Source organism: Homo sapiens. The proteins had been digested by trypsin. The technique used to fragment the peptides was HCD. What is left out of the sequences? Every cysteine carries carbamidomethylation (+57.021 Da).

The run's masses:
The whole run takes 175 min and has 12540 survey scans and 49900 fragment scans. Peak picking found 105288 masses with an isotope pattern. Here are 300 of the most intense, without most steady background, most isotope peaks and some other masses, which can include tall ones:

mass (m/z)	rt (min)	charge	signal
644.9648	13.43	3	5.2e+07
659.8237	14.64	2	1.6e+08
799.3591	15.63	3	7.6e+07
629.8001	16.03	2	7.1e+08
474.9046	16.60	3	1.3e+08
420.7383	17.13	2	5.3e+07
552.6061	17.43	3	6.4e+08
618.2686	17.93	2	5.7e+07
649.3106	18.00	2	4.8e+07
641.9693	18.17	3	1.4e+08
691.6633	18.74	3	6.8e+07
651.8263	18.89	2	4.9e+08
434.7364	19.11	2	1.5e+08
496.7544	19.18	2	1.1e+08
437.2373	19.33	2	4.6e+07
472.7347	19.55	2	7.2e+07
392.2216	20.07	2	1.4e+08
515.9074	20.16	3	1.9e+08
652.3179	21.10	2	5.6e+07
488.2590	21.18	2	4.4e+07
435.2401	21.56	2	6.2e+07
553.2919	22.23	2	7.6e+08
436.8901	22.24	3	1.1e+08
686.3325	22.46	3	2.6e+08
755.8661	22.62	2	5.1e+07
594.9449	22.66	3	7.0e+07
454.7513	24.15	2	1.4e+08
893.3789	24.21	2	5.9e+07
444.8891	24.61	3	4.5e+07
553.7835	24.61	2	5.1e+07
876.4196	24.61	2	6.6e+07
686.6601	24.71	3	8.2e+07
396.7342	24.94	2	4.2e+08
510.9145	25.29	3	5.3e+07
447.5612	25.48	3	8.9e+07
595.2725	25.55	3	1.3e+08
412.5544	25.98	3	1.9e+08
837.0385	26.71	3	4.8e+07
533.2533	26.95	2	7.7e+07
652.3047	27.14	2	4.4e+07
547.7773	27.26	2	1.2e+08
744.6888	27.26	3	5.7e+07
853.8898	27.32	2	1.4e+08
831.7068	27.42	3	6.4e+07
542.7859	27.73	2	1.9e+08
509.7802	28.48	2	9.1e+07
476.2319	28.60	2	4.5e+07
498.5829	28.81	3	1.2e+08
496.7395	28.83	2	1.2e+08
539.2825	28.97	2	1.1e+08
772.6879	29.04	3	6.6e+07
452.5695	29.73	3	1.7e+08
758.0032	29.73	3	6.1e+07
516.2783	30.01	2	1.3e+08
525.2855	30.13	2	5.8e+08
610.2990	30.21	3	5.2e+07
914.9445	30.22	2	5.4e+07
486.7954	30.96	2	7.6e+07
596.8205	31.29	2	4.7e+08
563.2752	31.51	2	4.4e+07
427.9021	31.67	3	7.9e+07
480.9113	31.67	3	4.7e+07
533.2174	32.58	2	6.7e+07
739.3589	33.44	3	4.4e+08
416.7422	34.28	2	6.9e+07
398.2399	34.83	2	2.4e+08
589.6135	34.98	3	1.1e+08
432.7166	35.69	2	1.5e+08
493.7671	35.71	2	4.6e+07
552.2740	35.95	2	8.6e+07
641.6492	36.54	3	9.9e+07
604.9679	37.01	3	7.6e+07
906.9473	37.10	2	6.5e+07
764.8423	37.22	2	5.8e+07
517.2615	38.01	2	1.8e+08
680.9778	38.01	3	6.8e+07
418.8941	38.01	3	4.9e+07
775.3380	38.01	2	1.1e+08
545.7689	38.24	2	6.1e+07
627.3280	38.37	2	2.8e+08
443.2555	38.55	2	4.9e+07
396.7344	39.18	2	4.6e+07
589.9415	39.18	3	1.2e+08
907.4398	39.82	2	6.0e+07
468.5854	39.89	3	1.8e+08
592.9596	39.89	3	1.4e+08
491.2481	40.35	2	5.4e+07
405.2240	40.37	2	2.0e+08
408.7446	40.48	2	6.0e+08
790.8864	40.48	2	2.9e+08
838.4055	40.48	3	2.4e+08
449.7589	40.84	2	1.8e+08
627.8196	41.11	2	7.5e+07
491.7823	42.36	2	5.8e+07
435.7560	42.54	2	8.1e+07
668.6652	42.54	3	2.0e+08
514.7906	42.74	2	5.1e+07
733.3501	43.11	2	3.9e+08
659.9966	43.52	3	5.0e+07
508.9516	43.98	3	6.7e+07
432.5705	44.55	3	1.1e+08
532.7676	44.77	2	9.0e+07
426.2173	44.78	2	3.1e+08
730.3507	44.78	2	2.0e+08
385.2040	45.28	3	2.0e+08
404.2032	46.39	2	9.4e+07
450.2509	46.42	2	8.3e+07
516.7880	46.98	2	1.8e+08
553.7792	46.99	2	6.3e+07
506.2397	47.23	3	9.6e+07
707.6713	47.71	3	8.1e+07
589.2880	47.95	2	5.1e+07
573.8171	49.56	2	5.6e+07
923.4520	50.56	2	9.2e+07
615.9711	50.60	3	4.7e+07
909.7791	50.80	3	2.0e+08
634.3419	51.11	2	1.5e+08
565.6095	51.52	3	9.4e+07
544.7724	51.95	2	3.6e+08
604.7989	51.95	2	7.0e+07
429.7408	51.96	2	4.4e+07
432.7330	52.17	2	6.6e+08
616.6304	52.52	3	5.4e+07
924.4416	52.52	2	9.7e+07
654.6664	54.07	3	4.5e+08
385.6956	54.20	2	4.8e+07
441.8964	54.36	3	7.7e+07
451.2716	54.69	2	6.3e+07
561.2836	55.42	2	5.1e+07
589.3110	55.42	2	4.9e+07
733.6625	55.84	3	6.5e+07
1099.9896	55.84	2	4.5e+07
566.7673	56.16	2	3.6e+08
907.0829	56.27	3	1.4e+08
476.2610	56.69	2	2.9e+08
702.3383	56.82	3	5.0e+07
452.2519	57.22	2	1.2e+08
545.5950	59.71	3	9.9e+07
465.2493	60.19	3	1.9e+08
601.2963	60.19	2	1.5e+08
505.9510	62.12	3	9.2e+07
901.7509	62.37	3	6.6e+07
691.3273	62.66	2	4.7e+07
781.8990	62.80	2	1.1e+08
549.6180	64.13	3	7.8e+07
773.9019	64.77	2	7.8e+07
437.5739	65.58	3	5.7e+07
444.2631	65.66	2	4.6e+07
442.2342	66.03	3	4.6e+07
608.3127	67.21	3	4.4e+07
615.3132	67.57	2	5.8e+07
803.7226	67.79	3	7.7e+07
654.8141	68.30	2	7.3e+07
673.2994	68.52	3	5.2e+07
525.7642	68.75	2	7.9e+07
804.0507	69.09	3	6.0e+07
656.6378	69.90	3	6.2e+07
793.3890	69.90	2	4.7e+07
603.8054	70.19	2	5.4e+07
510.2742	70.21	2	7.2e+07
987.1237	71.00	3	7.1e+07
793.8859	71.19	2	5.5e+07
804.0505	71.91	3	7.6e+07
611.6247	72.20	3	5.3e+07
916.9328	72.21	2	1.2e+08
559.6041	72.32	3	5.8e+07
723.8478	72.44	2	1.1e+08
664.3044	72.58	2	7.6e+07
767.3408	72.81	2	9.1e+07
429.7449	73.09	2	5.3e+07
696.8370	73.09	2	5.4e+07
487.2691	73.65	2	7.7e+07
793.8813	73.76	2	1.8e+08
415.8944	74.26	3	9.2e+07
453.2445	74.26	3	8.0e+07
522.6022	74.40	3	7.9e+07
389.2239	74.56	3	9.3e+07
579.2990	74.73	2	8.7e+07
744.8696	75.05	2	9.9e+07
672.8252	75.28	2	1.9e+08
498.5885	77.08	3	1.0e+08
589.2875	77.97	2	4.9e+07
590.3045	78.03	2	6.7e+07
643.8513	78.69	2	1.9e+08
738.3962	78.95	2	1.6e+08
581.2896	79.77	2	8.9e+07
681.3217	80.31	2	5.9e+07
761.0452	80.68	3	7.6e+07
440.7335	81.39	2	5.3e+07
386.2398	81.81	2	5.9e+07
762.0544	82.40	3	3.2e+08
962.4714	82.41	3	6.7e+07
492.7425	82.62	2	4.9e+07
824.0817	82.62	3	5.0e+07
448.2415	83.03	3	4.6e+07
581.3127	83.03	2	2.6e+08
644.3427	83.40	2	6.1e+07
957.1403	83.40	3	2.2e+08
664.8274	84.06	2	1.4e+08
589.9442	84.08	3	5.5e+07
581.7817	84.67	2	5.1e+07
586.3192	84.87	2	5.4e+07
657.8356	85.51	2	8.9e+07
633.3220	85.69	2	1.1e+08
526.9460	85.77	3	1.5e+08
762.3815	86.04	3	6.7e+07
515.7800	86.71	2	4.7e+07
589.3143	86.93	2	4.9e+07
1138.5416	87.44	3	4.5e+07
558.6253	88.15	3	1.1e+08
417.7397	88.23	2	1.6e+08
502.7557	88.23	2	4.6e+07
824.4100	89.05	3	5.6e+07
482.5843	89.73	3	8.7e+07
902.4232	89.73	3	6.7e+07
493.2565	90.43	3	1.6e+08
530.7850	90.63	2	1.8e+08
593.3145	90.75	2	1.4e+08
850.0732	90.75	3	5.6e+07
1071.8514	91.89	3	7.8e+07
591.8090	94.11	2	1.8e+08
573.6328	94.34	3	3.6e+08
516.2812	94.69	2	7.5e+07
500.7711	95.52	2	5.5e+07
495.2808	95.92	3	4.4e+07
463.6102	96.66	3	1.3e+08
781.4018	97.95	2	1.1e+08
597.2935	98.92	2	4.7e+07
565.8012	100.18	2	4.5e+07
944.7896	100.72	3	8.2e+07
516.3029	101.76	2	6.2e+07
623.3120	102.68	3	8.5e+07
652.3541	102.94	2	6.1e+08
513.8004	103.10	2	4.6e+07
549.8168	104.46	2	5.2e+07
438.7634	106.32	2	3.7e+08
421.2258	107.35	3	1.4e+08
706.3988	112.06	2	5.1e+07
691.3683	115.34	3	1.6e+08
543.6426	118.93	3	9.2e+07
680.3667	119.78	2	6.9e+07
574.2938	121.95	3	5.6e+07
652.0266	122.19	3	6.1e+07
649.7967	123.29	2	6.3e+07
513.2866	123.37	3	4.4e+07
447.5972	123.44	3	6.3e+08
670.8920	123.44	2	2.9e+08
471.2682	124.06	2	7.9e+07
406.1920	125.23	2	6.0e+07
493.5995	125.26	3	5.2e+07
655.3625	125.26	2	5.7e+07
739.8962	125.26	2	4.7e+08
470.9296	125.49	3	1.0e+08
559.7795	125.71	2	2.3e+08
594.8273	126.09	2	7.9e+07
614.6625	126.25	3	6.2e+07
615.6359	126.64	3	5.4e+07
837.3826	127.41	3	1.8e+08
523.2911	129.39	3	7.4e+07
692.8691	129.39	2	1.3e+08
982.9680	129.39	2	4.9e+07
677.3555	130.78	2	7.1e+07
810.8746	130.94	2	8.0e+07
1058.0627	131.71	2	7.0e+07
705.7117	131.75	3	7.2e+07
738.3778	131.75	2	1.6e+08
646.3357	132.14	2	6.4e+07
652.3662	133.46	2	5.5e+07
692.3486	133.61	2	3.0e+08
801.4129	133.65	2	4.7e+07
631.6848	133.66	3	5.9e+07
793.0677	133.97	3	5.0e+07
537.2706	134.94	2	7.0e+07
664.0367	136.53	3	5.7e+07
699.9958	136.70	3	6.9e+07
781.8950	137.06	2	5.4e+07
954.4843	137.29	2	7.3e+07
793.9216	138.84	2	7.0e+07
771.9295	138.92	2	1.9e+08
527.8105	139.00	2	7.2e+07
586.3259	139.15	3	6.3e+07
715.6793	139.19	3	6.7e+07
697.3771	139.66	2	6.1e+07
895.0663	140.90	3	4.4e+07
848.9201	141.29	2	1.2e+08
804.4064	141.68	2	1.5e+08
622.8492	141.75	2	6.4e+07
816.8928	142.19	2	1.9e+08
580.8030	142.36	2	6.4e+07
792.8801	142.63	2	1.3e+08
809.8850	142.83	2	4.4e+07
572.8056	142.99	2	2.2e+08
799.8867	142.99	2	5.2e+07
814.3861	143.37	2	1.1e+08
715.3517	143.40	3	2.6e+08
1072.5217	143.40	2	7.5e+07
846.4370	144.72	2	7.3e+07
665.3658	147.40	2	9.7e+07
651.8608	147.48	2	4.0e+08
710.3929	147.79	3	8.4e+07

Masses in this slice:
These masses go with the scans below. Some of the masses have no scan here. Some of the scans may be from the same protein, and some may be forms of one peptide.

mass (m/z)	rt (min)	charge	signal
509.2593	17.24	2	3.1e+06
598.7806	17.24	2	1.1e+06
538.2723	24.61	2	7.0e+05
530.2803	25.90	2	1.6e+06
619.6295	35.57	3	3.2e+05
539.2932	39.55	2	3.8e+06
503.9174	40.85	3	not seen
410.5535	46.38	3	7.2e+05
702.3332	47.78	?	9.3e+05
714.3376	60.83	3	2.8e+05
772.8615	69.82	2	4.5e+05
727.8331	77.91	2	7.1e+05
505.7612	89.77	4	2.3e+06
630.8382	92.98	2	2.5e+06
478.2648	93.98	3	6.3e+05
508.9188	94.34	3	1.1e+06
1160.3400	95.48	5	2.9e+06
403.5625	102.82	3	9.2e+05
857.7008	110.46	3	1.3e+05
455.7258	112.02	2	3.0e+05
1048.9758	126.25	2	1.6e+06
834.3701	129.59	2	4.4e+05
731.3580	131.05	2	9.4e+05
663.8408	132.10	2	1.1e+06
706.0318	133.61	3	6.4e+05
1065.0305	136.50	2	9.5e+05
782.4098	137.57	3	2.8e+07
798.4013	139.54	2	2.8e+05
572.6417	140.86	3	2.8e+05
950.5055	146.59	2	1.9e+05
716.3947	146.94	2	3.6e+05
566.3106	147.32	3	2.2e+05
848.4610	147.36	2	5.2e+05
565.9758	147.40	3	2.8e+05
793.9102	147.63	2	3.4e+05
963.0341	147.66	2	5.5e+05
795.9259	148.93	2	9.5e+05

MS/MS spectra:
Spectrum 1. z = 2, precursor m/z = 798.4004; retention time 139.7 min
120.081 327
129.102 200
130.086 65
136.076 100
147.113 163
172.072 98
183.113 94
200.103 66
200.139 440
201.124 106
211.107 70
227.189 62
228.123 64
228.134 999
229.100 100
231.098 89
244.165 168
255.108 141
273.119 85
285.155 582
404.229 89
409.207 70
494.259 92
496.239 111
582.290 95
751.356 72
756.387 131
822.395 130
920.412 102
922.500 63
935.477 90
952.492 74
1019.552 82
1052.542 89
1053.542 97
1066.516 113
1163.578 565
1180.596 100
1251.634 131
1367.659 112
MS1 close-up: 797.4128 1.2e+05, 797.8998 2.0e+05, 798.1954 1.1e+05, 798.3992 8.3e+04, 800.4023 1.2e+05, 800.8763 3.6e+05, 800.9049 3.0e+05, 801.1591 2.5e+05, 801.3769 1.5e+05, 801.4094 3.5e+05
Candidate sequences:
#1 NLGFPMLAQESYPK isolated at M+1: 0.99
Explained peaks: imm(F) 120.081; y1-H2O 129.102; y1-NH3 130.086; imm(Y) 136.076; y1 147.113; internal AQ 200.103; a2 200.139; b2-NH3 211.107; b2 228.134; internal PM 229.100; y2 244.165; b3 285.155; y4 494.259; y10++ 582.290; y6 751.356; y7 822.395; y8 935.477; y9 1066.516; y10 1163.578; y12 1367.659

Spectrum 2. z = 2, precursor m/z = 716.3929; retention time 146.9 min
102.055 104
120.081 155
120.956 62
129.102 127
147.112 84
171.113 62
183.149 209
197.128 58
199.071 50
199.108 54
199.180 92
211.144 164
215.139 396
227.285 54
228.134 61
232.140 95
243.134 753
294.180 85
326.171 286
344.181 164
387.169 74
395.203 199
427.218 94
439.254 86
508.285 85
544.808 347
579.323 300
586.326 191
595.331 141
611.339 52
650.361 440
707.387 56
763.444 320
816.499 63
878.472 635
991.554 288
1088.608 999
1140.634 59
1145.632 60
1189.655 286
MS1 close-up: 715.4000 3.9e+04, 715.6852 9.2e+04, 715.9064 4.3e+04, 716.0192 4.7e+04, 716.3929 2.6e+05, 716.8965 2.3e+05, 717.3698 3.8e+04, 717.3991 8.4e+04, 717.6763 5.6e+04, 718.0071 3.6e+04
Candidate sequences:
#1 LETPLDLAALYGR: 0.99
Explained peaks: imm(E) 102.055; internal TP-CO 171.113; internal PL-CO 183.149; internal TP 199.108; internal PL 211.144; a2 215.139; y2 232.140; b2 243.134; b3-H2O 326.171; b3 344.181; y3 395.203; internal TPLD 427.218; internal PLDL 439.254; y4 508.285; y10++ 544.808; y5 579.323; y11-H2O++ 586.326; y11++ 595.331; y6 650.361; precursor-H2O++ 707.387; y7 763.444; y8 878.472; y9 991.554; y10 1088.608; y11 1189.655

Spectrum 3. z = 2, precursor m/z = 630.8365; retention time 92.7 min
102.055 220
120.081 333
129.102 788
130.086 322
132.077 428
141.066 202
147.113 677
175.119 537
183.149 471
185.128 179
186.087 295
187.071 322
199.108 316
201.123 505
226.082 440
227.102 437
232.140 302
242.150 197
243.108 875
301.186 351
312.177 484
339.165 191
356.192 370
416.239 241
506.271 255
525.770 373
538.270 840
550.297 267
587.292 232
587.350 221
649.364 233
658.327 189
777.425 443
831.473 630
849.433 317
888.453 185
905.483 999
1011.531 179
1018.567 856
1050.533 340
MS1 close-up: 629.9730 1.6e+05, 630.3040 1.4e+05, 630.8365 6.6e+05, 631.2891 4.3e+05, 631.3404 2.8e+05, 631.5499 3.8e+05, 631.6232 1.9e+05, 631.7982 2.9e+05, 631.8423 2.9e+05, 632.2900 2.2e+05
Candidate sequences:
#1 NQIQQVFVER: 0.99
Explained peaks: imm(E) 102.055; imm(F) 120.081; y1 175.119; b2-NH3 226.082; b2 243.108; b3-NH3 339.165; b3 356.192; y4 550.297; y5 649.364; y6 777.425; y7-NH3 888.453; y7 905.483; y8 1018.567

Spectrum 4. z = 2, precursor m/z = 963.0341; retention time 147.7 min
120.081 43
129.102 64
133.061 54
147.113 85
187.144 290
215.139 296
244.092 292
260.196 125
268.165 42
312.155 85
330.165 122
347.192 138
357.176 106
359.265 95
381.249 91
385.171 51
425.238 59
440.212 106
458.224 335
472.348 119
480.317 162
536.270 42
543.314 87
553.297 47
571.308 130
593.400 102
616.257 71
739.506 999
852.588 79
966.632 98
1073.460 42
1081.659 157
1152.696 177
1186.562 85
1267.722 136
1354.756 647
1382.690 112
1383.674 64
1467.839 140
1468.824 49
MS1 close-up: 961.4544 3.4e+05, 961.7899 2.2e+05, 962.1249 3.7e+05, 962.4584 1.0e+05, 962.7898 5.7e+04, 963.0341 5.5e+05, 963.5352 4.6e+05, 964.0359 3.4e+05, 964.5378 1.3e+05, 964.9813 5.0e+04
Candidate sequences:
#1 TLDQISDADNIPGLLVLK: 0.99
Explained peaks: y1-H2O 129.102; y1 147.113; a2 187.144; b2 215.139; internal DQ 244.092; y2 260.196; internal IPG 268.165; b3-H2O 312.155; b3 330.165; internal LDQ 357.176; y3 359.265; internal IPGL 381.249; b4-H2O 440.212; b4 458.224; y4 472.348; internal PGLLV 480.317; a5 543.314; b5-H2O 553.297; b5 571.308; internal PGLLVL 593.400; y7 739.506; y8 852.588; y9 966.632; y10 1081.659; y11 1152.696; b11 1186.562; y12 1267.722; y13 1354.756; y14 1467.839

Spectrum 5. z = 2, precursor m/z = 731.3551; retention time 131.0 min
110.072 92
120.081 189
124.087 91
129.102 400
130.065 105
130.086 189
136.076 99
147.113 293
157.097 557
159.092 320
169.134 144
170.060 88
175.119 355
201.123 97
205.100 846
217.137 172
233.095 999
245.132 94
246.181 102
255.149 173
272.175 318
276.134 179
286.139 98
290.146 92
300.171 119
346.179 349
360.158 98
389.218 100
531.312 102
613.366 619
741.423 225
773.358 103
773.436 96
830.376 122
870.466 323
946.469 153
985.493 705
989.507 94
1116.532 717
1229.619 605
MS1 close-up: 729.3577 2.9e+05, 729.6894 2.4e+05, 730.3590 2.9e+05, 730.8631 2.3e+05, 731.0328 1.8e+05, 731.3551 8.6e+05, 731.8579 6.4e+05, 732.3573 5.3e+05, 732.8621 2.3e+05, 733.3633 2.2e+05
Candidate sequences:
#1 TMLMDEQPLLDR: 0.99
Explained peaks: y1 175.119; a2 205.100; internal ML-CO 217.137; b2 233.095; internal ML 245.132; y2 290.146; b3 346.179; internal LMD 360.158; y5 613.366; y6 741.423; y7 870.466; y8 985.493; y9 1116.532; y10 1229.619

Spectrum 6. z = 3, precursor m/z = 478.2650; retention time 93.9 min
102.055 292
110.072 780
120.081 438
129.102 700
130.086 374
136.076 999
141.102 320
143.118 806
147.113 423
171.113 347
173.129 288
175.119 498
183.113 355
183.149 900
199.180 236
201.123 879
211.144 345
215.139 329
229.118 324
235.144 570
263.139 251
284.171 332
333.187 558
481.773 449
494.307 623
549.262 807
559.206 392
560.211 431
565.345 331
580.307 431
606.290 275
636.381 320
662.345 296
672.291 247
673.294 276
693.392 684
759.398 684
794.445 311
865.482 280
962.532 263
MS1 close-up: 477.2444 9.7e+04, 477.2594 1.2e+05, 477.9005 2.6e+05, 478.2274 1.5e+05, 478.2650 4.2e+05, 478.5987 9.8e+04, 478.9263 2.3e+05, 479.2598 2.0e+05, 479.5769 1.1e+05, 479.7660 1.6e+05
Candidate sequences:
#1 LDLEPASAAAPLHK: 0.99
Explained peaks: imm(E) 102.055; imm(H) 110.072; y1-H2O 129.102; y1-NH3 130.086; y1 147.113; a2 201.123; b2 229.118; y2 284.171; y10++ 481.773; y4 494.307; y5 565.345; y6 636.381; y8 794.445; y9 865.482; y10 962.532

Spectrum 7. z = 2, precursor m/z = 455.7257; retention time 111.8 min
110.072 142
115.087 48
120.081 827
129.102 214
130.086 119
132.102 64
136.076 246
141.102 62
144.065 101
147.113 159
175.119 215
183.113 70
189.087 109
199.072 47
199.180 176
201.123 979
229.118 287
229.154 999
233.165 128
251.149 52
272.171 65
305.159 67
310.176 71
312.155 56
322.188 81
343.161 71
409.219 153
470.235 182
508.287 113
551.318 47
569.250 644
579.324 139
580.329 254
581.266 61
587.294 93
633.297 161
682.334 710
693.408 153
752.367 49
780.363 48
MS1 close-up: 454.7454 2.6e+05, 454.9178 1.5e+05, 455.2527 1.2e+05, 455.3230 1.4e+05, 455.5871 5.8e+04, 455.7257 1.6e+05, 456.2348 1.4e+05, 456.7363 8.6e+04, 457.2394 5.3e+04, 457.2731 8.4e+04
Candidate sequences:
#1 DLLCSFR: 0.99
Explained peaks: imm(F) 120.081; y1 175.119; a2 201.123; b2 229.118; y2-NH3 305.159; y2 322.188; y3 409.219; y4 569.250; y5 682.334

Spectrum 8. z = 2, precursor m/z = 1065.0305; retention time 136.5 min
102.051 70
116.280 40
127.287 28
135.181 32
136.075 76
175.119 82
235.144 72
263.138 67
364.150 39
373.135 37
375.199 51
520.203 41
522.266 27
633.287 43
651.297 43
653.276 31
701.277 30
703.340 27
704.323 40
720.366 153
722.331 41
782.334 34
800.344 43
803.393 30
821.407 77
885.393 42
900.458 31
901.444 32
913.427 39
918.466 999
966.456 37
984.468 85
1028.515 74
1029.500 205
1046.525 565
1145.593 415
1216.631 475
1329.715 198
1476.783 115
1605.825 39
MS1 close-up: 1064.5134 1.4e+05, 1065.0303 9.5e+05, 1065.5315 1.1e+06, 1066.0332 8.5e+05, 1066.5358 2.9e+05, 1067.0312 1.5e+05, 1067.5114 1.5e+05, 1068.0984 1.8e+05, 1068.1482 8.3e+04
Candidate sequences:
#1 VYSSSEFLAVQPTPTFAER: 0.99
Explained peaks: imm(Y) 136.075; y1 175.119; a2 235.144; b2 263.138; internal SEF 364.150; y3 375.199; y4 522.266; b6 653.276; y6-NH3 703.340; y6 720.366; b7-H2O 782.334; b7 800.344; y7 821.407; y8-H2O 900.458; y8-NH3 901.444; b8 913.427; y8 918.466; b9-H2O 966.456; b9 984.468; y9-H2O 1028.515; y9-NH3 1029.500; y9 1046.525; y10 1145.593; y11 1216.631; y12 1329.715; y13 1476.783; y14 1605.825

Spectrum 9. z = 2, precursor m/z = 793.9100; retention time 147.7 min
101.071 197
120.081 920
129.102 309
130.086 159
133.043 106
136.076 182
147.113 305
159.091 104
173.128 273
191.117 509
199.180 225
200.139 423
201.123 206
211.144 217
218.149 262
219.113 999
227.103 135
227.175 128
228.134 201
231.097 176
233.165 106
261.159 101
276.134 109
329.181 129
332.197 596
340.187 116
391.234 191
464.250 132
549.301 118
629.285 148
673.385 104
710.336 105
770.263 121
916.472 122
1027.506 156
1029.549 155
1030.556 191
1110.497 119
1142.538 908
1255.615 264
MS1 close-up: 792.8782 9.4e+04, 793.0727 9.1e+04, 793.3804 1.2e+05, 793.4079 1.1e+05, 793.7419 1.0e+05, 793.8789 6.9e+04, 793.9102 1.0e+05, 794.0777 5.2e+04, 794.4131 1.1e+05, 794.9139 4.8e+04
Candidate sequences:
#1 AFLIN(deam)GYTSMDLLK: 0.90
Explained peaks: imm(F) 120.081; y1-H2O 129.102; y1-NH3 130.086; imm(Y) 136.076; y1 147.113; a2 191.117; internal LI-CO 199.180; b2 219.113; internal LI 227.175; internal FL-CO 233.165; internal FL 261.159; b3 332.197; y9 1027.506; y10 1142.538; y11 1255.615

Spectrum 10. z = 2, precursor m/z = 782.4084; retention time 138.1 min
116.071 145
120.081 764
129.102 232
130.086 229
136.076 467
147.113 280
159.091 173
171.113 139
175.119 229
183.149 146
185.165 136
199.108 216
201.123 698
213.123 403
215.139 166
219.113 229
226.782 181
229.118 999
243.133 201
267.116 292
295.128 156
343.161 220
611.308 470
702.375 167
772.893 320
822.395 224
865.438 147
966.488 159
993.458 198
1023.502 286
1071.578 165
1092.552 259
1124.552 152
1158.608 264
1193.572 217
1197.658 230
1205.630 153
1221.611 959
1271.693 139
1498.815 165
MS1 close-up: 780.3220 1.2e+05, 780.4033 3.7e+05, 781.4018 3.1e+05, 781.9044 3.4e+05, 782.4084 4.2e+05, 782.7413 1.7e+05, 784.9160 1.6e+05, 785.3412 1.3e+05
Candidate sequences:
#1 DLIPTGTYIEDVAR isolated at M+1: 0.99
Explained peaks: imm(Y) 136.076; internal VA 171.113; y1 175.119; internal PT 199.108; a2 201.123; internal IE-CO 215.139; b2 229.118; internal IE 243.133; y11++ 611.308; y6 702.375; precursor-H2O++ 772.893; y7 865.438; y8 966.488; y9 1023.502; y10 1124.552; y11 1221.611

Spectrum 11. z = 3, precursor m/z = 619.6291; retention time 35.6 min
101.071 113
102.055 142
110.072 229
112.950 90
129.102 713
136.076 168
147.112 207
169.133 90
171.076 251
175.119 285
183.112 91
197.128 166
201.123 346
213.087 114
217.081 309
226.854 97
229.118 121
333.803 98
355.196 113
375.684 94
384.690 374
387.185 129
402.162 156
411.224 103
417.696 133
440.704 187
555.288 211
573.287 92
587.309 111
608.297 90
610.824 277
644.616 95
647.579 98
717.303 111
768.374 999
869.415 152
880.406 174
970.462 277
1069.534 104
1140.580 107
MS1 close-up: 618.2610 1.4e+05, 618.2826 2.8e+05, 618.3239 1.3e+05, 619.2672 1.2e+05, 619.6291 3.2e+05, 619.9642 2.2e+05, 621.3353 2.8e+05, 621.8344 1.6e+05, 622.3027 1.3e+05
Candidate sequences:
#1 TDNASEVAVTTPGTSNHR: 0.90
Explained peaks: imm(E) 102.055; imm(H) 110.072; y1 175.119; internal VT-H2O 183.112; internal VT 201.123; b2 217.081; internal EV 229.118; y7-H2O++ 375.684; y7++ 384.690; internal ASEV 387.185; b4 402.162; b7 717.303; y7 768.374; y8 869.415; y9 970.462; y10 1069.534; y11 1140.580

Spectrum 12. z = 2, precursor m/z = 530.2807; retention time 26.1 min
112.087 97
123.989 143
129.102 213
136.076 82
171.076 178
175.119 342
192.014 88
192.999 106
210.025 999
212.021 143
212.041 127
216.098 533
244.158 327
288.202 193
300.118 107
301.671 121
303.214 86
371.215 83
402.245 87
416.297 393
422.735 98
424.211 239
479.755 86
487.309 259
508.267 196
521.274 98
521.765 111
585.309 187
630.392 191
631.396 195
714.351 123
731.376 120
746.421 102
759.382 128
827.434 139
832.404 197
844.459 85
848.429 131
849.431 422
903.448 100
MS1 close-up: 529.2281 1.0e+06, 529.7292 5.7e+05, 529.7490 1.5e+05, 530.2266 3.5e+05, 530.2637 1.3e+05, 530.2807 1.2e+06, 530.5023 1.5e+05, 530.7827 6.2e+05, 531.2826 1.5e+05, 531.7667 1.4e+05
Candidate sequences:
#1 TNLEDVGRR: 0.99
Explained peaks: imm(R-NH3) 112.087; y1 175.119; b2 216.098; y4++ 244.158; y5++ 301.671; y3-NH3 371.215; y7++ 422.735; y8++ 479.755; y4 487.309; precursor-H2O++ 521.274; precursor-NH3++ 521.765; y5-NH3 585.309; y6-NH3 714.351; y6 731.376; y7-NH3 827.434; y7 844.459

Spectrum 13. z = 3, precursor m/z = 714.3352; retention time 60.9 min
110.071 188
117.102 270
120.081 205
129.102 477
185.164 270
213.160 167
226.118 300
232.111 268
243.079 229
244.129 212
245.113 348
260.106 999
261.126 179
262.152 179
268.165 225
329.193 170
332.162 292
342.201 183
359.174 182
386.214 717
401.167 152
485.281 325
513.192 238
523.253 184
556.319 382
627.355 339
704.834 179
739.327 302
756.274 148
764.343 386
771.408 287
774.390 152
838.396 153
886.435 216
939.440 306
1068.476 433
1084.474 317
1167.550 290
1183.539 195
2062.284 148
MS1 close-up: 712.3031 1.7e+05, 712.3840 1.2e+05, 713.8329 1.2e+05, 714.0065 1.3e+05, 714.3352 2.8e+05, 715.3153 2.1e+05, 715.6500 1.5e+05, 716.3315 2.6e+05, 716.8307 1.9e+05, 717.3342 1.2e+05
Candidate sequences:
#1 IVEAAEPGEGGDGADGSAAVGPGR isolated at M+2: 0.90
Explained peaks: a2 185.164; b2 213.160; y3 329.193; b3 342.201; y4 386.214; internal EAAE 401.167; y5 485.281; internal PGEGGD 513.192; y6 556.319; y7 627.355; y9 771.408; y10 886.435

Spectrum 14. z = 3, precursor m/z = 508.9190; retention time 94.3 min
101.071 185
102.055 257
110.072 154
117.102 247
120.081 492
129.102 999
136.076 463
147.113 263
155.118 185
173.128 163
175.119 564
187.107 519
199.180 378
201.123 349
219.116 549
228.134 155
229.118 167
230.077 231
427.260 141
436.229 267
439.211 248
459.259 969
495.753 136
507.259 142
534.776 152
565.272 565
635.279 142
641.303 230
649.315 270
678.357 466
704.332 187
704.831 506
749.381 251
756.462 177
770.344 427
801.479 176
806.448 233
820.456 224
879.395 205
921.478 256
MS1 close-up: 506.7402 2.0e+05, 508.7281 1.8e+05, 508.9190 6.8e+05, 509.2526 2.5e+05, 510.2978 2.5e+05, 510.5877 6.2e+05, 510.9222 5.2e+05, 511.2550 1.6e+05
Candidate sequences:
#1 VQDNFDKIEFNR: 0.99
Explained peaks: imm(Q) 101.071; imm(E) 102.055; imm(F) 120.081; y1 175.119; b2 228.134; y3 436.229; y8++ 534.776; y4 565.272; y10++ 649.315; y5 678.357; y11-H2O++ 704.332; y11-NH3++ 704.831; y6 806.448; y7 921.478

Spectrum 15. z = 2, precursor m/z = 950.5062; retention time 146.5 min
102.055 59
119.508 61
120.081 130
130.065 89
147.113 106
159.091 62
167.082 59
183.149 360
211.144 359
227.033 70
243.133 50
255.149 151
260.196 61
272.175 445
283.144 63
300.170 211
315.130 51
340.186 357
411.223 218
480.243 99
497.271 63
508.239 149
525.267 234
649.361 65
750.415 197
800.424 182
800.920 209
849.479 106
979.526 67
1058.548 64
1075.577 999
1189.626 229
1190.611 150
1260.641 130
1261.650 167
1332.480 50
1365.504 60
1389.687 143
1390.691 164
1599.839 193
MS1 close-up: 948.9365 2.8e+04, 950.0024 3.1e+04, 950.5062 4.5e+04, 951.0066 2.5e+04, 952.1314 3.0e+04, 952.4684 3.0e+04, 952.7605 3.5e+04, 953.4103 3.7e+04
Candidate sequences: none found

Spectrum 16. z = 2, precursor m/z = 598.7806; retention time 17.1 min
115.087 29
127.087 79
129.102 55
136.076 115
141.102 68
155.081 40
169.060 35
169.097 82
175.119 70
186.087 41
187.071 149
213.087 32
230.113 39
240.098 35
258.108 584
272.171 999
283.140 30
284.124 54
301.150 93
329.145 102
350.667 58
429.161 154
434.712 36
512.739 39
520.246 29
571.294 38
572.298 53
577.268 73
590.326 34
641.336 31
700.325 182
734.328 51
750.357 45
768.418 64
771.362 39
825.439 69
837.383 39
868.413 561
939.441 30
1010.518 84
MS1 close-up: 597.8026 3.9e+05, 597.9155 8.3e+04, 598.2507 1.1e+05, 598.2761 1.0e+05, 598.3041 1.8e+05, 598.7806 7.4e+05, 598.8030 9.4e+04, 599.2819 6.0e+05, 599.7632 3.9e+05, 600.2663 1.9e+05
Candidate sequences:
#1 ADAAPAPESDPR: 0.99
Explained peaks: internal AP-CO 141.102; b2-H2O 169.060; internal AP 169.097; y1 175.119; b2 187.071; internal DP 213.087; a3 230.113; b3-H2O 240.098; b3 258.108; y2 272.171; a4 301.150; b4 329.145; y6++ 350.667; internal PESD 429.161; y8++ 434.712; y6 700.325; y7 771.362; y8 868.413

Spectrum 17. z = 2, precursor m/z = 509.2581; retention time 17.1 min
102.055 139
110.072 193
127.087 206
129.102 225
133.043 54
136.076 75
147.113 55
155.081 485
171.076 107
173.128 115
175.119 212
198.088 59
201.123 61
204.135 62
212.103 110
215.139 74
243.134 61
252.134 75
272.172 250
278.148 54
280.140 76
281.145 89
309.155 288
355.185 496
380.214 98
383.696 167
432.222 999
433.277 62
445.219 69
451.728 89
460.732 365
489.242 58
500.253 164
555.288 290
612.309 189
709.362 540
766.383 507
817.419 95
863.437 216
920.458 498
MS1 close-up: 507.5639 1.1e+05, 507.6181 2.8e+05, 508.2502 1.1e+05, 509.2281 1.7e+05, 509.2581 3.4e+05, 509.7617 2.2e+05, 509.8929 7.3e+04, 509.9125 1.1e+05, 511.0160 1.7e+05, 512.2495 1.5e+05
Candidate sequences:
#1 PGPGPGPGPER: 0.99
Explained peaks: imm(E) 102.055; a2 127.087; b2 155.081; y1 175.119; internal GPG 212.103; b3 252.134; y5++ 278.148; b4 309.155; y7++ 355.185; y8++ 383.696; y9++ 432.222; b6-H2O 445.219; y10-H2O++ 451.728; y10++ 460.732; precursor-H2O++ 500.253; y5 555.288; y6 612.309; y7 709.362; y8 766.383; y9 863.437; y10 920.458

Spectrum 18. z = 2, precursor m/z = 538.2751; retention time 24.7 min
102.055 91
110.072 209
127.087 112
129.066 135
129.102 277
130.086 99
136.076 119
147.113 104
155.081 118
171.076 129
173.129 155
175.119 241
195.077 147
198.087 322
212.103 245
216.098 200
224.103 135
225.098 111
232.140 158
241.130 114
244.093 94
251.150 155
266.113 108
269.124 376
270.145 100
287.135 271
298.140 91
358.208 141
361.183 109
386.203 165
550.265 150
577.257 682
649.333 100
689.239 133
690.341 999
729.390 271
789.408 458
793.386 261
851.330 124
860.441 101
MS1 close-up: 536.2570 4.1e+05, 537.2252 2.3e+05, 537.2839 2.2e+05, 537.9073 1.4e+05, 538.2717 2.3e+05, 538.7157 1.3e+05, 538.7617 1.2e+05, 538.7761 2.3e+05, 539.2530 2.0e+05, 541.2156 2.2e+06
Candidate sequences:
#1 AGSAVISEEGR: 0.99
Explained peaks: imm(E) 102.055; b2 129.066; y1 175.119; b3-H2O 198.087; b3 216.098; y2 232.140; b4-H2O 269.124; b4 287.135; a5 358.208; y3 361.183; b5 386.203; y5 577.257; y6 690.341; y7 789.408; y8 860.441

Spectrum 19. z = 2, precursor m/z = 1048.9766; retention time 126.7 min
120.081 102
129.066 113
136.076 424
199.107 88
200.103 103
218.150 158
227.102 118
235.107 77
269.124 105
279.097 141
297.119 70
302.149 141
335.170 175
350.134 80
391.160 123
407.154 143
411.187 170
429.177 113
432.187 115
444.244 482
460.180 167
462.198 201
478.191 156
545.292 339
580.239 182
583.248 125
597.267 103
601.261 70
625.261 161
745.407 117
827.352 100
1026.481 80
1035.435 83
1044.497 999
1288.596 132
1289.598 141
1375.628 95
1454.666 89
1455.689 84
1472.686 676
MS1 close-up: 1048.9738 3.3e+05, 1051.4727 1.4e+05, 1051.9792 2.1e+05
Candidate sequences: no peptide assigned

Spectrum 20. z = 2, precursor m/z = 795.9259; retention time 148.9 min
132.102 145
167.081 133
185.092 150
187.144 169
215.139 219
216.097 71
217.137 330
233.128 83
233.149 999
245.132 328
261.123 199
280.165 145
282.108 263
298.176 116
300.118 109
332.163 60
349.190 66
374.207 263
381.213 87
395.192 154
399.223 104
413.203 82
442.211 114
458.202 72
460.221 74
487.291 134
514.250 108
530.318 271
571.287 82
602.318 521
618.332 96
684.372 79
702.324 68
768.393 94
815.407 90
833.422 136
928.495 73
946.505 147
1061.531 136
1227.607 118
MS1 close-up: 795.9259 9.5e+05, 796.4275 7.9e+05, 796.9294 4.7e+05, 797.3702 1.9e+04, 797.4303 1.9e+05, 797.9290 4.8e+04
Candidate sequences:
#1 MLSQPYLLDPSITL: 0.99
Explained peaks: y1 132.102; internal PS-H2O 167.081; internal PS 185.092; y2-H2O 215.139; internal SQ 216.097; a2 217.137; internal PY-CO 233.128; y2 233.149; b2 245.132; internal PY 261.123; internal PSI-H2O 280.165; internal DPS-H2O 282.108; internal PSI 298.176; internal DPS 300.118; b3 332.163; internal PYL 374.207; internal PSIT 399.223; internal LDPS 413.203; b4-H2O 442.211; b4 460.221; internal PYLL 487.291; y5 530.318; internal PYLLD 602.318; b6-H2O 702.324; b7-H2O 815.407; b7 833.422; b8-H2O 928.495; b8 946.505; b9 1061.531; b11-H2O 1227.607

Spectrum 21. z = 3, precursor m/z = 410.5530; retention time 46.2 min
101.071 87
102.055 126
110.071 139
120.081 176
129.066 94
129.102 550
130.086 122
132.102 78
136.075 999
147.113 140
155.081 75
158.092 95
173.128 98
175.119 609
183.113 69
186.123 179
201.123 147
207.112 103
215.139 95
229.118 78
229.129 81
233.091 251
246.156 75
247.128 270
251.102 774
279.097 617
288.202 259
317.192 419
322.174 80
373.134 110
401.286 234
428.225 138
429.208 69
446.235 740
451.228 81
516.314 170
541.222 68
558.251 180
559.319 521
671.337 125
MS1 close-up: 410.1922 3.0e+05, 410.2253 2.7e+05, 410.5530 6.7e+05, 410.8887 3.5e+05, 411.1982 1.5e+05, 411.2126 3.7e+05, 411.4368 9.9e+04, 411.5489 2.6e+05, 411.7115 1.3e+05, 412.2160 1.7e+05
Candidate sequences:
#1 GKDQELLEAAR: 0.99
Explained peaks: imm(Q) 101.071; imm(E) 102.055; y1-NH3 158.092; y1 175.119; b2 186.123; y2-NH3 229.129; y2 246.156; y3 317.192; internal DQE 373.134; y4-H2O 428.225; b4 429.208; y4 446.235; b5-NH3 541.222; b5 558.251; y5 559.319; b6 671.337

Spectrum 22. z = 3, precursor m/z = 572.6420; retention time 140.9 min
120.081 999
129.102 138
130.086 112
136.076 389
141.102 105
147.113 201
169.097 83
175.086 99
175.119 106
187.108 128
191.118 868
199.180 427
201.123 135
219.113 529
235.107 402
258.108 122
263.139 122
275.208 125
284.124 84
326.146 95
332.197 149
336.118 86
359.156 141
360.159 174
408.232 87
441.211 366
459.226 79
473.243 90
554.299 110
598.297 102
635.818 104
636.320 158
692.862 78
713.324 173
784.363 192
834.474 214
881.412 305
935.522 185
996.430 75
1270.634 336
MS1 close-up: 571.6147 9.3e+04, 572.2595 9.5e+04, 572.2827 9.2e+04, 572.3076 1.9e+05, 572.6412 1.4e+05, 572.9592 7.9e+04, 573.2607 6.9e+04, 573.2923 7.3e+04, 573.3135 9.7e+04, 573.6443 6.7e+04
Candidate sequences:
#1 AFLIN(deam)GYTSMDLLKK isolated at M+1: 0.80
Explained peaks: imm(F) 120.081; y1-H2O 129.102; y1-NH3 130.086; imm(Y) 136.076; y1 147.113; a2 191.118; b2 219.113; y2 275.208; b3 332.197; internal N(deam)GY 336.118; internal MDL 360.159; internal MDLL 473.243; y11++ 635.818; y11++ isotope 636.320; y7 834.474; y8 935.522; y11 1270.634

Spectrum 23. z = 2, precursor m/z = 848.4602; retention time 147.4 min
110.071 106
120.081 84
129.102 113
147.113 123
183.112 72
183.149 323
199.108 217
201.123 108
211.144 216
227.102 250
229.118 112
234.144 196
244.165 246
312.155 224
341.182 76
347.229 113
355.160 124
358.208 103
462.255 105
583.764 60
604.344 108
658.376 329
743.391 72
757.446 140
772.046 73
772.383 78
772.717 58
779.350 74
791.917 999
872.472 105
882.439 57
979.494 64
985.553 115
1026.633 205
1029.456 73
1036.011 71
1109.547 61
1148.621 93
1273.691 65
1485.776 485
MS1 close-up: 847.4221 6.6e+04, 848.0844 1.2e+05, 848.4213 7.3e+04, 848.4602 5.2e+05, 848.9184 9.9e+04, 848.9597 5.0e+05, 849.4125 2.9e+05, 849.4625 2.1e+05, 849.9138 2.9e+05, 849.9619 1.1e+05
Candidate sequences:
#1 LPPDSCPLLVFVNPK: 0.99
Explained peaks: imm(F) 120.081; y1-H2O 129.102; y1 147.113; a2 183.149; b2 211.144; y2 244.165; y3-NH3 341.182; y3 358.208; y5 604.344; y13++ 743.391; y14++ 791.917; y9 1026.633; y11 1273.691; y13 1485.776

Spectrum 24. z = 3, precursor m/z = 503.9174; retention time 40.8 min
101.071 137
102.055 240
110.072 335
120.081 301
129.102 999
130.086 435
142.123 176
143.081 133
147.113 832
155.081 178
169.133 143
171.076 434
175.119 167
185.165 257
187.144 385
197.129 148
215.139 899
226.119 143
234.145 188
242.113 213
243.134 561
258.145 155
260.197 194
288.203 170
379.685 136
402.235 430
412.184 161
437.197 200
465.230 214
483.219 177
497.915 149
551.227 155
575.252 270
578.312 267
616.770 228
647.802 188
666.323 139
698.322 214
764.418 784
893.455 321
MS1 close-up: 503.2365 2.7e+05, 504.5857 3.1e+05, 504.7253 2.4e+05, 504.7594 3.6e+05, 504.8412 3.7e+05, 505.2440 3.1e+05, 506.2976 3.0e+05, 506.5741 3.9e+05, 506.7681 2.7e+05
Candidate sequences:
#1 RKPCESDFETIK: 0.90
Explained peaks: imm(E) 102.055; imm(F) 120.081; y1-H2O 129.102; y1-NH3 130.086; y1 147.113; y2 260.197; b6++ 379.685; b7++ 437.197; precursor-H2O+++ 497.915; b9++ 575.252; b10-H2O++ 616.770

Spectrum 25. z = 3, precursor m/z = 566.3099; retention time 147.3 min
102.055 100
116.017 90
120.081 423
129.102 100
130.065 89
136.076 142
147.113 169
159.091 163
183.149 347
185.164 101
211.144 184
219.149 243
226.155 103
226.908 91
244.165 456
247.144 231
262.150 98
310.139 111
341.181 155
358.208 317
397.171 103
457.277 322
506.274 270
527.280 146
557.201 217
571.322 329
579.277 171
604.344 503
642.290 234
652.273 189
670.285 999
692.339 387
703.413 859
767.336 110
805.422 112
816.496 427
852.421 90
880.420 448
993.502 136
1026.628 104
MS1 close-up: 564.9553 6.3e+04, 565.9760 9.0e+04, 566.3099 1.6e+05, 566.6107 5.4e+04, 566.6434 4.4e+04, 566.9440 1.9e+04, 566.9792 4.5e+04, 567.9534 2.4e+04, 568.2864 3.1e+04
Candidate sequences:
#1 LPPDSCPLLVFVNPK isolated at M+1: 0.98
Explained peaks: imm(F) 120.081; y1-H2O 129.102; y1 147.113; a2 183.149; b2 211.144; internal VF-CO 219.149; y2-H2O 226.155; y2 244.165; internal VF 247.144; internal PPD 310.139; y3-NH3 341.181; y3 358.208; internal PPDS 397.171; y4 457.277; internal PPDSC 557.201; y5 604.344; a6 642.290; b6-H2O 652.273; b6 670.285; y6 703.413; b7 767.336; y7 816.496; a8 852.421; b8 880.420; b9 993.502; y9 1026.628

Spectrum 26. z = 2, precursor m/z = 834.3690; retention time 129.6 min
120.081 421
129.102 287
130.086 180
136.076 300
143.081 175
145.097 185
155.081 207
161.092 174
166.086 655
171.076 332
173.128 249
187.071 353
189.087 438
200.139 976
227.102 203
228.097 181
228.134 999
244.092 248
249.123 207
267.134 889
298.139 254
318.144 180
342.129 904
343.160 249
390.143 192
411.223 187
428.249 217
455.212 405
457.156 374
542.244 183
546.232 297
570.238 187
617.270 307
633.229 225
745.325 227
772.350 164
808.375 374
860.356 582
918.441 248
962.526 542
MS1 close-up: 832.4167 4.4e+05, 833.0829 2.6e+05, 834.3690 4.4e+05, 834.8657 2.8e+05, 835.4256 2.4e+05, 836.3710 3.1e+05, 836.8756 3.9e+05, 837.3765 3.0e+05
Candidate sequences:
#1 NISCAAQDPEDLSTF: 0.90
Explained peaks: imm(F) 120.081; internal AA 143.081; internal ST-CO 161.092; y1 166.086; internal ST-H2O 171.076; internal ST 189.087; a2 200.139; internal PE 227.102; b2 228.134; internal QD 244.092; y2-H2O 249.123; y2 267.134; b3-NH3 298.139; internal DPE 342.129; internal SCAA 390.143; internal PEDL 455.212; internal DPED 457.156; internal PEDLS 542.244; b5 546.232; b6 617.270; b7 745.325; y7 808.375; b8 860.356

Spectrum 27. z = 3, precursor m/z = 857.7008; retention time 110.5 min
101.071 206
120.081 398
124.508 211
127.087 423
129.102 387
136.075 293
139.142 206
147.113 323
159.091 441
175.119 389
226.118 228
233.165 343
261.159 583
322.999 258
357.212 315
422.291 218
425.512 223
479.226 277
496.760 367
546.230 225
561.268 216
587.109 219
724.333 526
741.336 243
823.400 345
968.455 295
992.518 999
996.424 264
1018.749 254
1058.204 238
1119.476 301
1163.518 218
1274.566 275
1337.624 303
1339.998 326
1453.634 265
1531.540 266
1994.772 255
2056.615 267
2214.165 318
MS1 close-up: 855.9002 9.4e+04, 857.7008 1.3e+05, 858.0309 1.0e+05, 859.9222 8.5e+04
Candidate sequences: unassigned

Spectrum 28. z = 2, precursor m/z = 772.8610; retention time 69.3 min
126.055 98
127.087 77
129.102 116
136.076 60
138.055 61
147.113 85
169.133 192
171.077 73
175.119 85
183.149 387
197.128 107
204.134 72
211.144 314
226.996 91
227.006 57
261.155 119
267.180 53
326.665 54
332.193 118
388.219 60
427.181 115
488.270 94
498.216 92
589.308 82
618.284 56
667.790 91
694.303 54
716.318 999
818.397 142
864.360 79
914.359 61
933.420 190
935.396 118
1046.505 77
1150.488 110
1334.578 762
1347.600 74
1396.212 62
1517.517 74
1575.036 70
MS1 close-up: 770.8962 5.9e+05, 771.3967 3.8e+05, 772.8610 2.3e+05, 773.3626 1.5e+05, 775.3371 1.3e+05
Candidate sequences:
#1 LPPSSQACDAWAGGK: 0.99
Explained peaks: y1-H2O 129.102; y1 147.113; a2 183.149; y2 204.134; b2 211.144; y3 261.155; y4 332.193; y6 589.308; y13++ 667.790; y14++ 716.318; y8 864.360; y9 935.396; y11 1150.488; y13 1334.578

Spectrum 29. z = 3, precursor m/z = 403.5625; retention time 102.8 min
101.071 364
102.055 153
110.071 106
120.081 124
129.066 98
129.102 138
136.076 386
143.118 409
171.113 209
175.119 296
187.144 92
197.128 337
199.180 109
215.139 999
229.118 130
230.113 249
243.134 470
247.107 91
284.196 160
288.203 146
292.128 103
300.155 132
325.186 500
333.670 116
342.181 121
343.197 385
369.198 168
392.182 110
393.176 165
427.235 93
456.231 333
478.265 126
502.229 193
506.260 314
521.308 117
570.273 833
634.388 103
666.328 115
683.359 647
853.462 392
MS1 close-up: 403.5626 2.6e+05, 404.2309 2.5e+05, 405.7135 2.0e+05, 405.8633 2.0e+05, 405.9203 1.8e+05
Candidate sequences:
#1 LEIGILNSGHR: 0.99
Explained peaks: imm(E) 102.055; imm(H) 110.071; internal IG-CO 143.118; internal IG 171.113; y1 175.119; a2 215.139; b2 243.134; internal IGI 284.196; internal EIG 300.155; y6-NH3++ 333.670; y6++ 342.181; y3 369.198; y8++ 427.235; y4 456.231; y5 570.273; y6-NH3 666.328; y6 683.359; y8 853.462

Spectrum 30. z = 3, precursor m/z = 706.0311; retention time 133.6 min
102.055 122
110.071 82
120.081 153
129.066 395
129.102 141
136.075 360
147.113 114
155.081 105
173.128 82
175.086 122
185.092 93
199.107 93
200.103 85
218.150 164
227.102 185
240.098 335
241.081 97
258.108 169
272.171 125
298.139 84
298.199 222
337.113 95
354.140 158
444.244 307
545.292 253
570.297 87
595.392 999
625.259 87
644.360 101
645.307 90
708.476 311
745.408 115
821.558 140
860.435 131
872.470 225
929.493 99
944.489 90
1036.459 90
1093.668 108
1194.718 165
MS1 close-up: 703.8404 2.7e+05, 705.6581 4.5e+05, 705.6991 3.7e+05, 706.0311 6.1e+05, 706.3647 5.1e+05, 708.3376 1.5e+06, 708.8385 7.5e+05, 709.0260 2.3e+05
Candidate sequences:
#1 EQNPDEAHTNSAILPLLPR isolated at M+1: 0.90
Explained peaks: a1 102.055; imm(H) 110.071; b2-H2O 240.098; b2-NH3 241.081; b2 258.108; y2 272.171; y5++ 298.199; b3-H2O 354.140; y5 595.392; y6 708.476; y7 821.558; y16++ 872.470; y17++ 929.493; y10 1093.668; y11 1194.718

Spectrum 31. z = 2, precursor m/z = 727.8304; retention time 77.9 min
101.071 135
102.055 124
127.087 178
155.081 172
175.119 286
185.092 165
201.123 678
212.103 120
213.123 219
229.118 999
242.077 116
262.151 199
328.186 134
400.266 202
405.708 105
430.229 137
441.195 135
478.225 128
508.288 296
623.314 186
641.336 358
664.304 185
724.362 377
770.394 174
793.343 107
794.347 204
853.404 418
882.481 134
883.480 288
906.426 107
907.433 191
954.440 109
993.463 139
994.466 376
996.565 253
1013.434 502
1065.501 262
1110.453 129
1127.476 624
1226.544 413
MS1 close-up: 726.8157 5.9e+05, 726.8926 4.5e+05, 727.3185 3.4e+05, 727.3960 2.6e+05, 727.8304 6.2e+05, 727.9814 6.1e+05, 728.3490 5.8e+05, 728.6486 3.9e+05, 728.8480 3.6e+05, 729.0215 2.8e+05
Candidate sequences:
#1 VEVNCETDFVSR: 0.99
Explained peaks: imm(E) 102.055; y1 175.119; a2 201.123; b2 229.118; y2 262.151; b3 328.186; y4 508.288; y5 623.314; y6 724.362; y7 853.404; y8 1013.434; y9-NH3 1110.453; y9 1127.476; y10 1226.544

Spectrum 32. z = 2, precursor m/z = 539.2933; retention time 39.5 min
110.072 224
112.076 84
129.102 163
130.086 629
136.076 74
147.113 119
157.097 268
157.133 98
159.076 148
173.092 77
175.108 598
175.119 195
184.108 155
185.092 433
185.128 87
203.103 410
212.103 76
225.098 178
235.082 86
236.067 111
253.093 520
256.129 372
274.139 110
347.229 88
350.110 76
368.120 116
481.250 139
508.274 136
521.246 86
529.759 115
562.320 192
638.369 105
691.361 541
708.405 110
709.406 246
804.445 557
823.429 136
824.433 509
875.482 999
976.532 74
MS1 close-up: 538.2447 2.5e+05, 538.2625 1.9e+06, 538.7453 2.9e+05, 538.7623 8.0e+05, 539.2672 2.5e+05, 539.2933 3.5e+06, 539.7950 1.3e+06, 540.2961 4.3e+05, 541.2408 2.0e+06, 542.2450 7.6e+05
Candidate sequences:
#1 TTALENTSIK: 0.99
Explained peaks: y1-H2O 129.102; y1-NH3 130.086; y1 147.113; internal AL-CO 157.133; internal TA 173.092; a2 175.108; b2-H2O 185.092; internal AL 185.128; b2 203.103; b3-H2O 256.129; b3 274.139; y3 347.229; y5 562.320; y6 691.361; y7 804.445; y8 875.482; y9 976.532

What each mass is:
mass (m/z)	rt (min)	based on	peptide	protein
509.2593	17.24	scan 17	PGPGPGPGPER	DGKQ
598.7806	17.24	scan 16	ADAAPAPESDPR	DGKQ
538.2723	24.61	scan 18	AGSAVISEEGR	DGKQ
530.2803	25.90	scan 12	TNLEDVGRR	TSFM
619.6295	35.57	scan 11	TDNASEVAVTTPGTSNHR	ANKS1B
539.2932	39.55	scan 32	TTALENTSIK	MAST3
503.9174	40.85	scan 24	RKPCESDFETIK	MAST3
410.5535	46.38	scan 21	GKDQELLEAAR	ANKS1B
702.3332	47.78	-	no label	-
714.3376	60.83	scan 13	IVEAAEPGEGGDGADGSAAVGPGR isolated at M+2	DGKQ
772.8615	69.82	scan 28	LPPSSQACDAWAGGK	DGKQ
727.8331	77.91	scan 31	VEVNCETDFVSR	TSFM
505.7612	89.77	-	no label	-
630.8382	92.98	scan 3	NQIQQVFVER	MAST3
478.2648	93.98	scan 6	LDLEPASAAAPLHK	TNS1
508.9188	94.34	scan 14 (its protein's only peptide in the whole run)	VQDNFDKIEFNR	SWAP70 (rests on one peptide)
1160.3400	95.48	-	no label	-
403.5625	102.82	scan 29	LEIGILNSGHR	ANKS1B
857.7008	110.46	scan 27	no label	-
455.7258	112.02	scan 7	DLLCSFR	DGKQ
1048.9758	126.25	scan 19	no label	-
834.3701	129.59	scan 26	NISCAAQDPEDLSTF	ANKS1B
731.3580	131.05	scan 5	TMLMDEQPLLDR	DGKQ
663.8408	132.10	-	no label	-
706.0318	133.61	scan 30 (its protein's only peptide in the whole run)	EQNPDEAHTNSAILPLLPR isolated at M+1	IL1RAPL1 (rests on one peptide)
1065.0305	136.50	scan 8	VYSSSEFLAVQPTPTFAER	MAST3
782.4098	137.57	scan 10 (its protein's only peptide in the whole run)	DLIPTGTYIEDVAR isolated at M+1	IL1RAPL1 (rests on one peptide)
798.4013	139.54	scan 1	NLGFPMLAQESYPK isolated at M+1	ANKS1B
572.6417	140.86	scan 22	AFLIN(deam)GYTSMDLLKK isolated at M+1 (uncertain)	ANKS1B, if the peptide is right
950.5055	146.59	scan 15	no label	-
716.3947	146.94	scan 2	LETPLDLAALYGR	ANKS1B
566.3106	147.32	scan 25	LPPDSCPLLVFVNPK isolated at M+1	DGKQ
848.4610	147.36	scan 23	LPPDSCPLLVFVNPK	DGKQ
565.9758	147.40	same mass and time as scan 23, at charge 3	LPPDSCPLLVFVNPK	DGKQ
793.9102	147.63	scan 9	AFLIN(deam)GYTSMDLLK	ANKS1B
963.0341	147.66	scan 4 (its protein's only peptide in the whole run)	TLDQISDADNIPGLLVLK	SKIC3 (rests on one peptide)
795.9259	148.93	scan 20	MLSQPYLLDPSITL	TSFM

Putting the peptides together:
- Scans 1, 2, 9, 11, 21, 26 and 29: 7 peptides of Ankyrin repeat and sterile alpha motif domain-containing protein 1B (ANKS1B, Q7Z6G8). These scans cover residues 2-12, 161-173, 416-429, 479-496, 853-863, 904-917 and 1132-1146 of its 1248 residues. Scan 22 may belong here too.
- Scans 3, 8, 24 and 32: 4 peptides of Microtubule-associated serine/threonine-protein kinase 3 (MAST3, O60307). These scans cover residues 360-371, 407-416, 707-725 and 1034-1043 of its 1309 residues.
- Scans 5, 7, 13, 16, 17, 18, 23, 25 and 28: 8 peptides of Diacylglycerol kinase theta (DGKQ, P52824). These scans cover residues 37-47, 264-287, 350-375, 459-470, 582-596, 604-610 and 931-942 of its 942 residues.
- Scans 10 and 30: 2 peptides of Interleukin-1 receptor accessory protein-like 1 (IL1RAPL1, Q9NZN1). These scans cover residues 452-465 and 669-687 of its 696 residues.
- Scans 12, 20 and 31: 3 peptides of Elongation factor Ts, mitochondrial (TSFM, P43897). These scans cover residues 119-130, 247-255 and 283-296 of its 325 residues.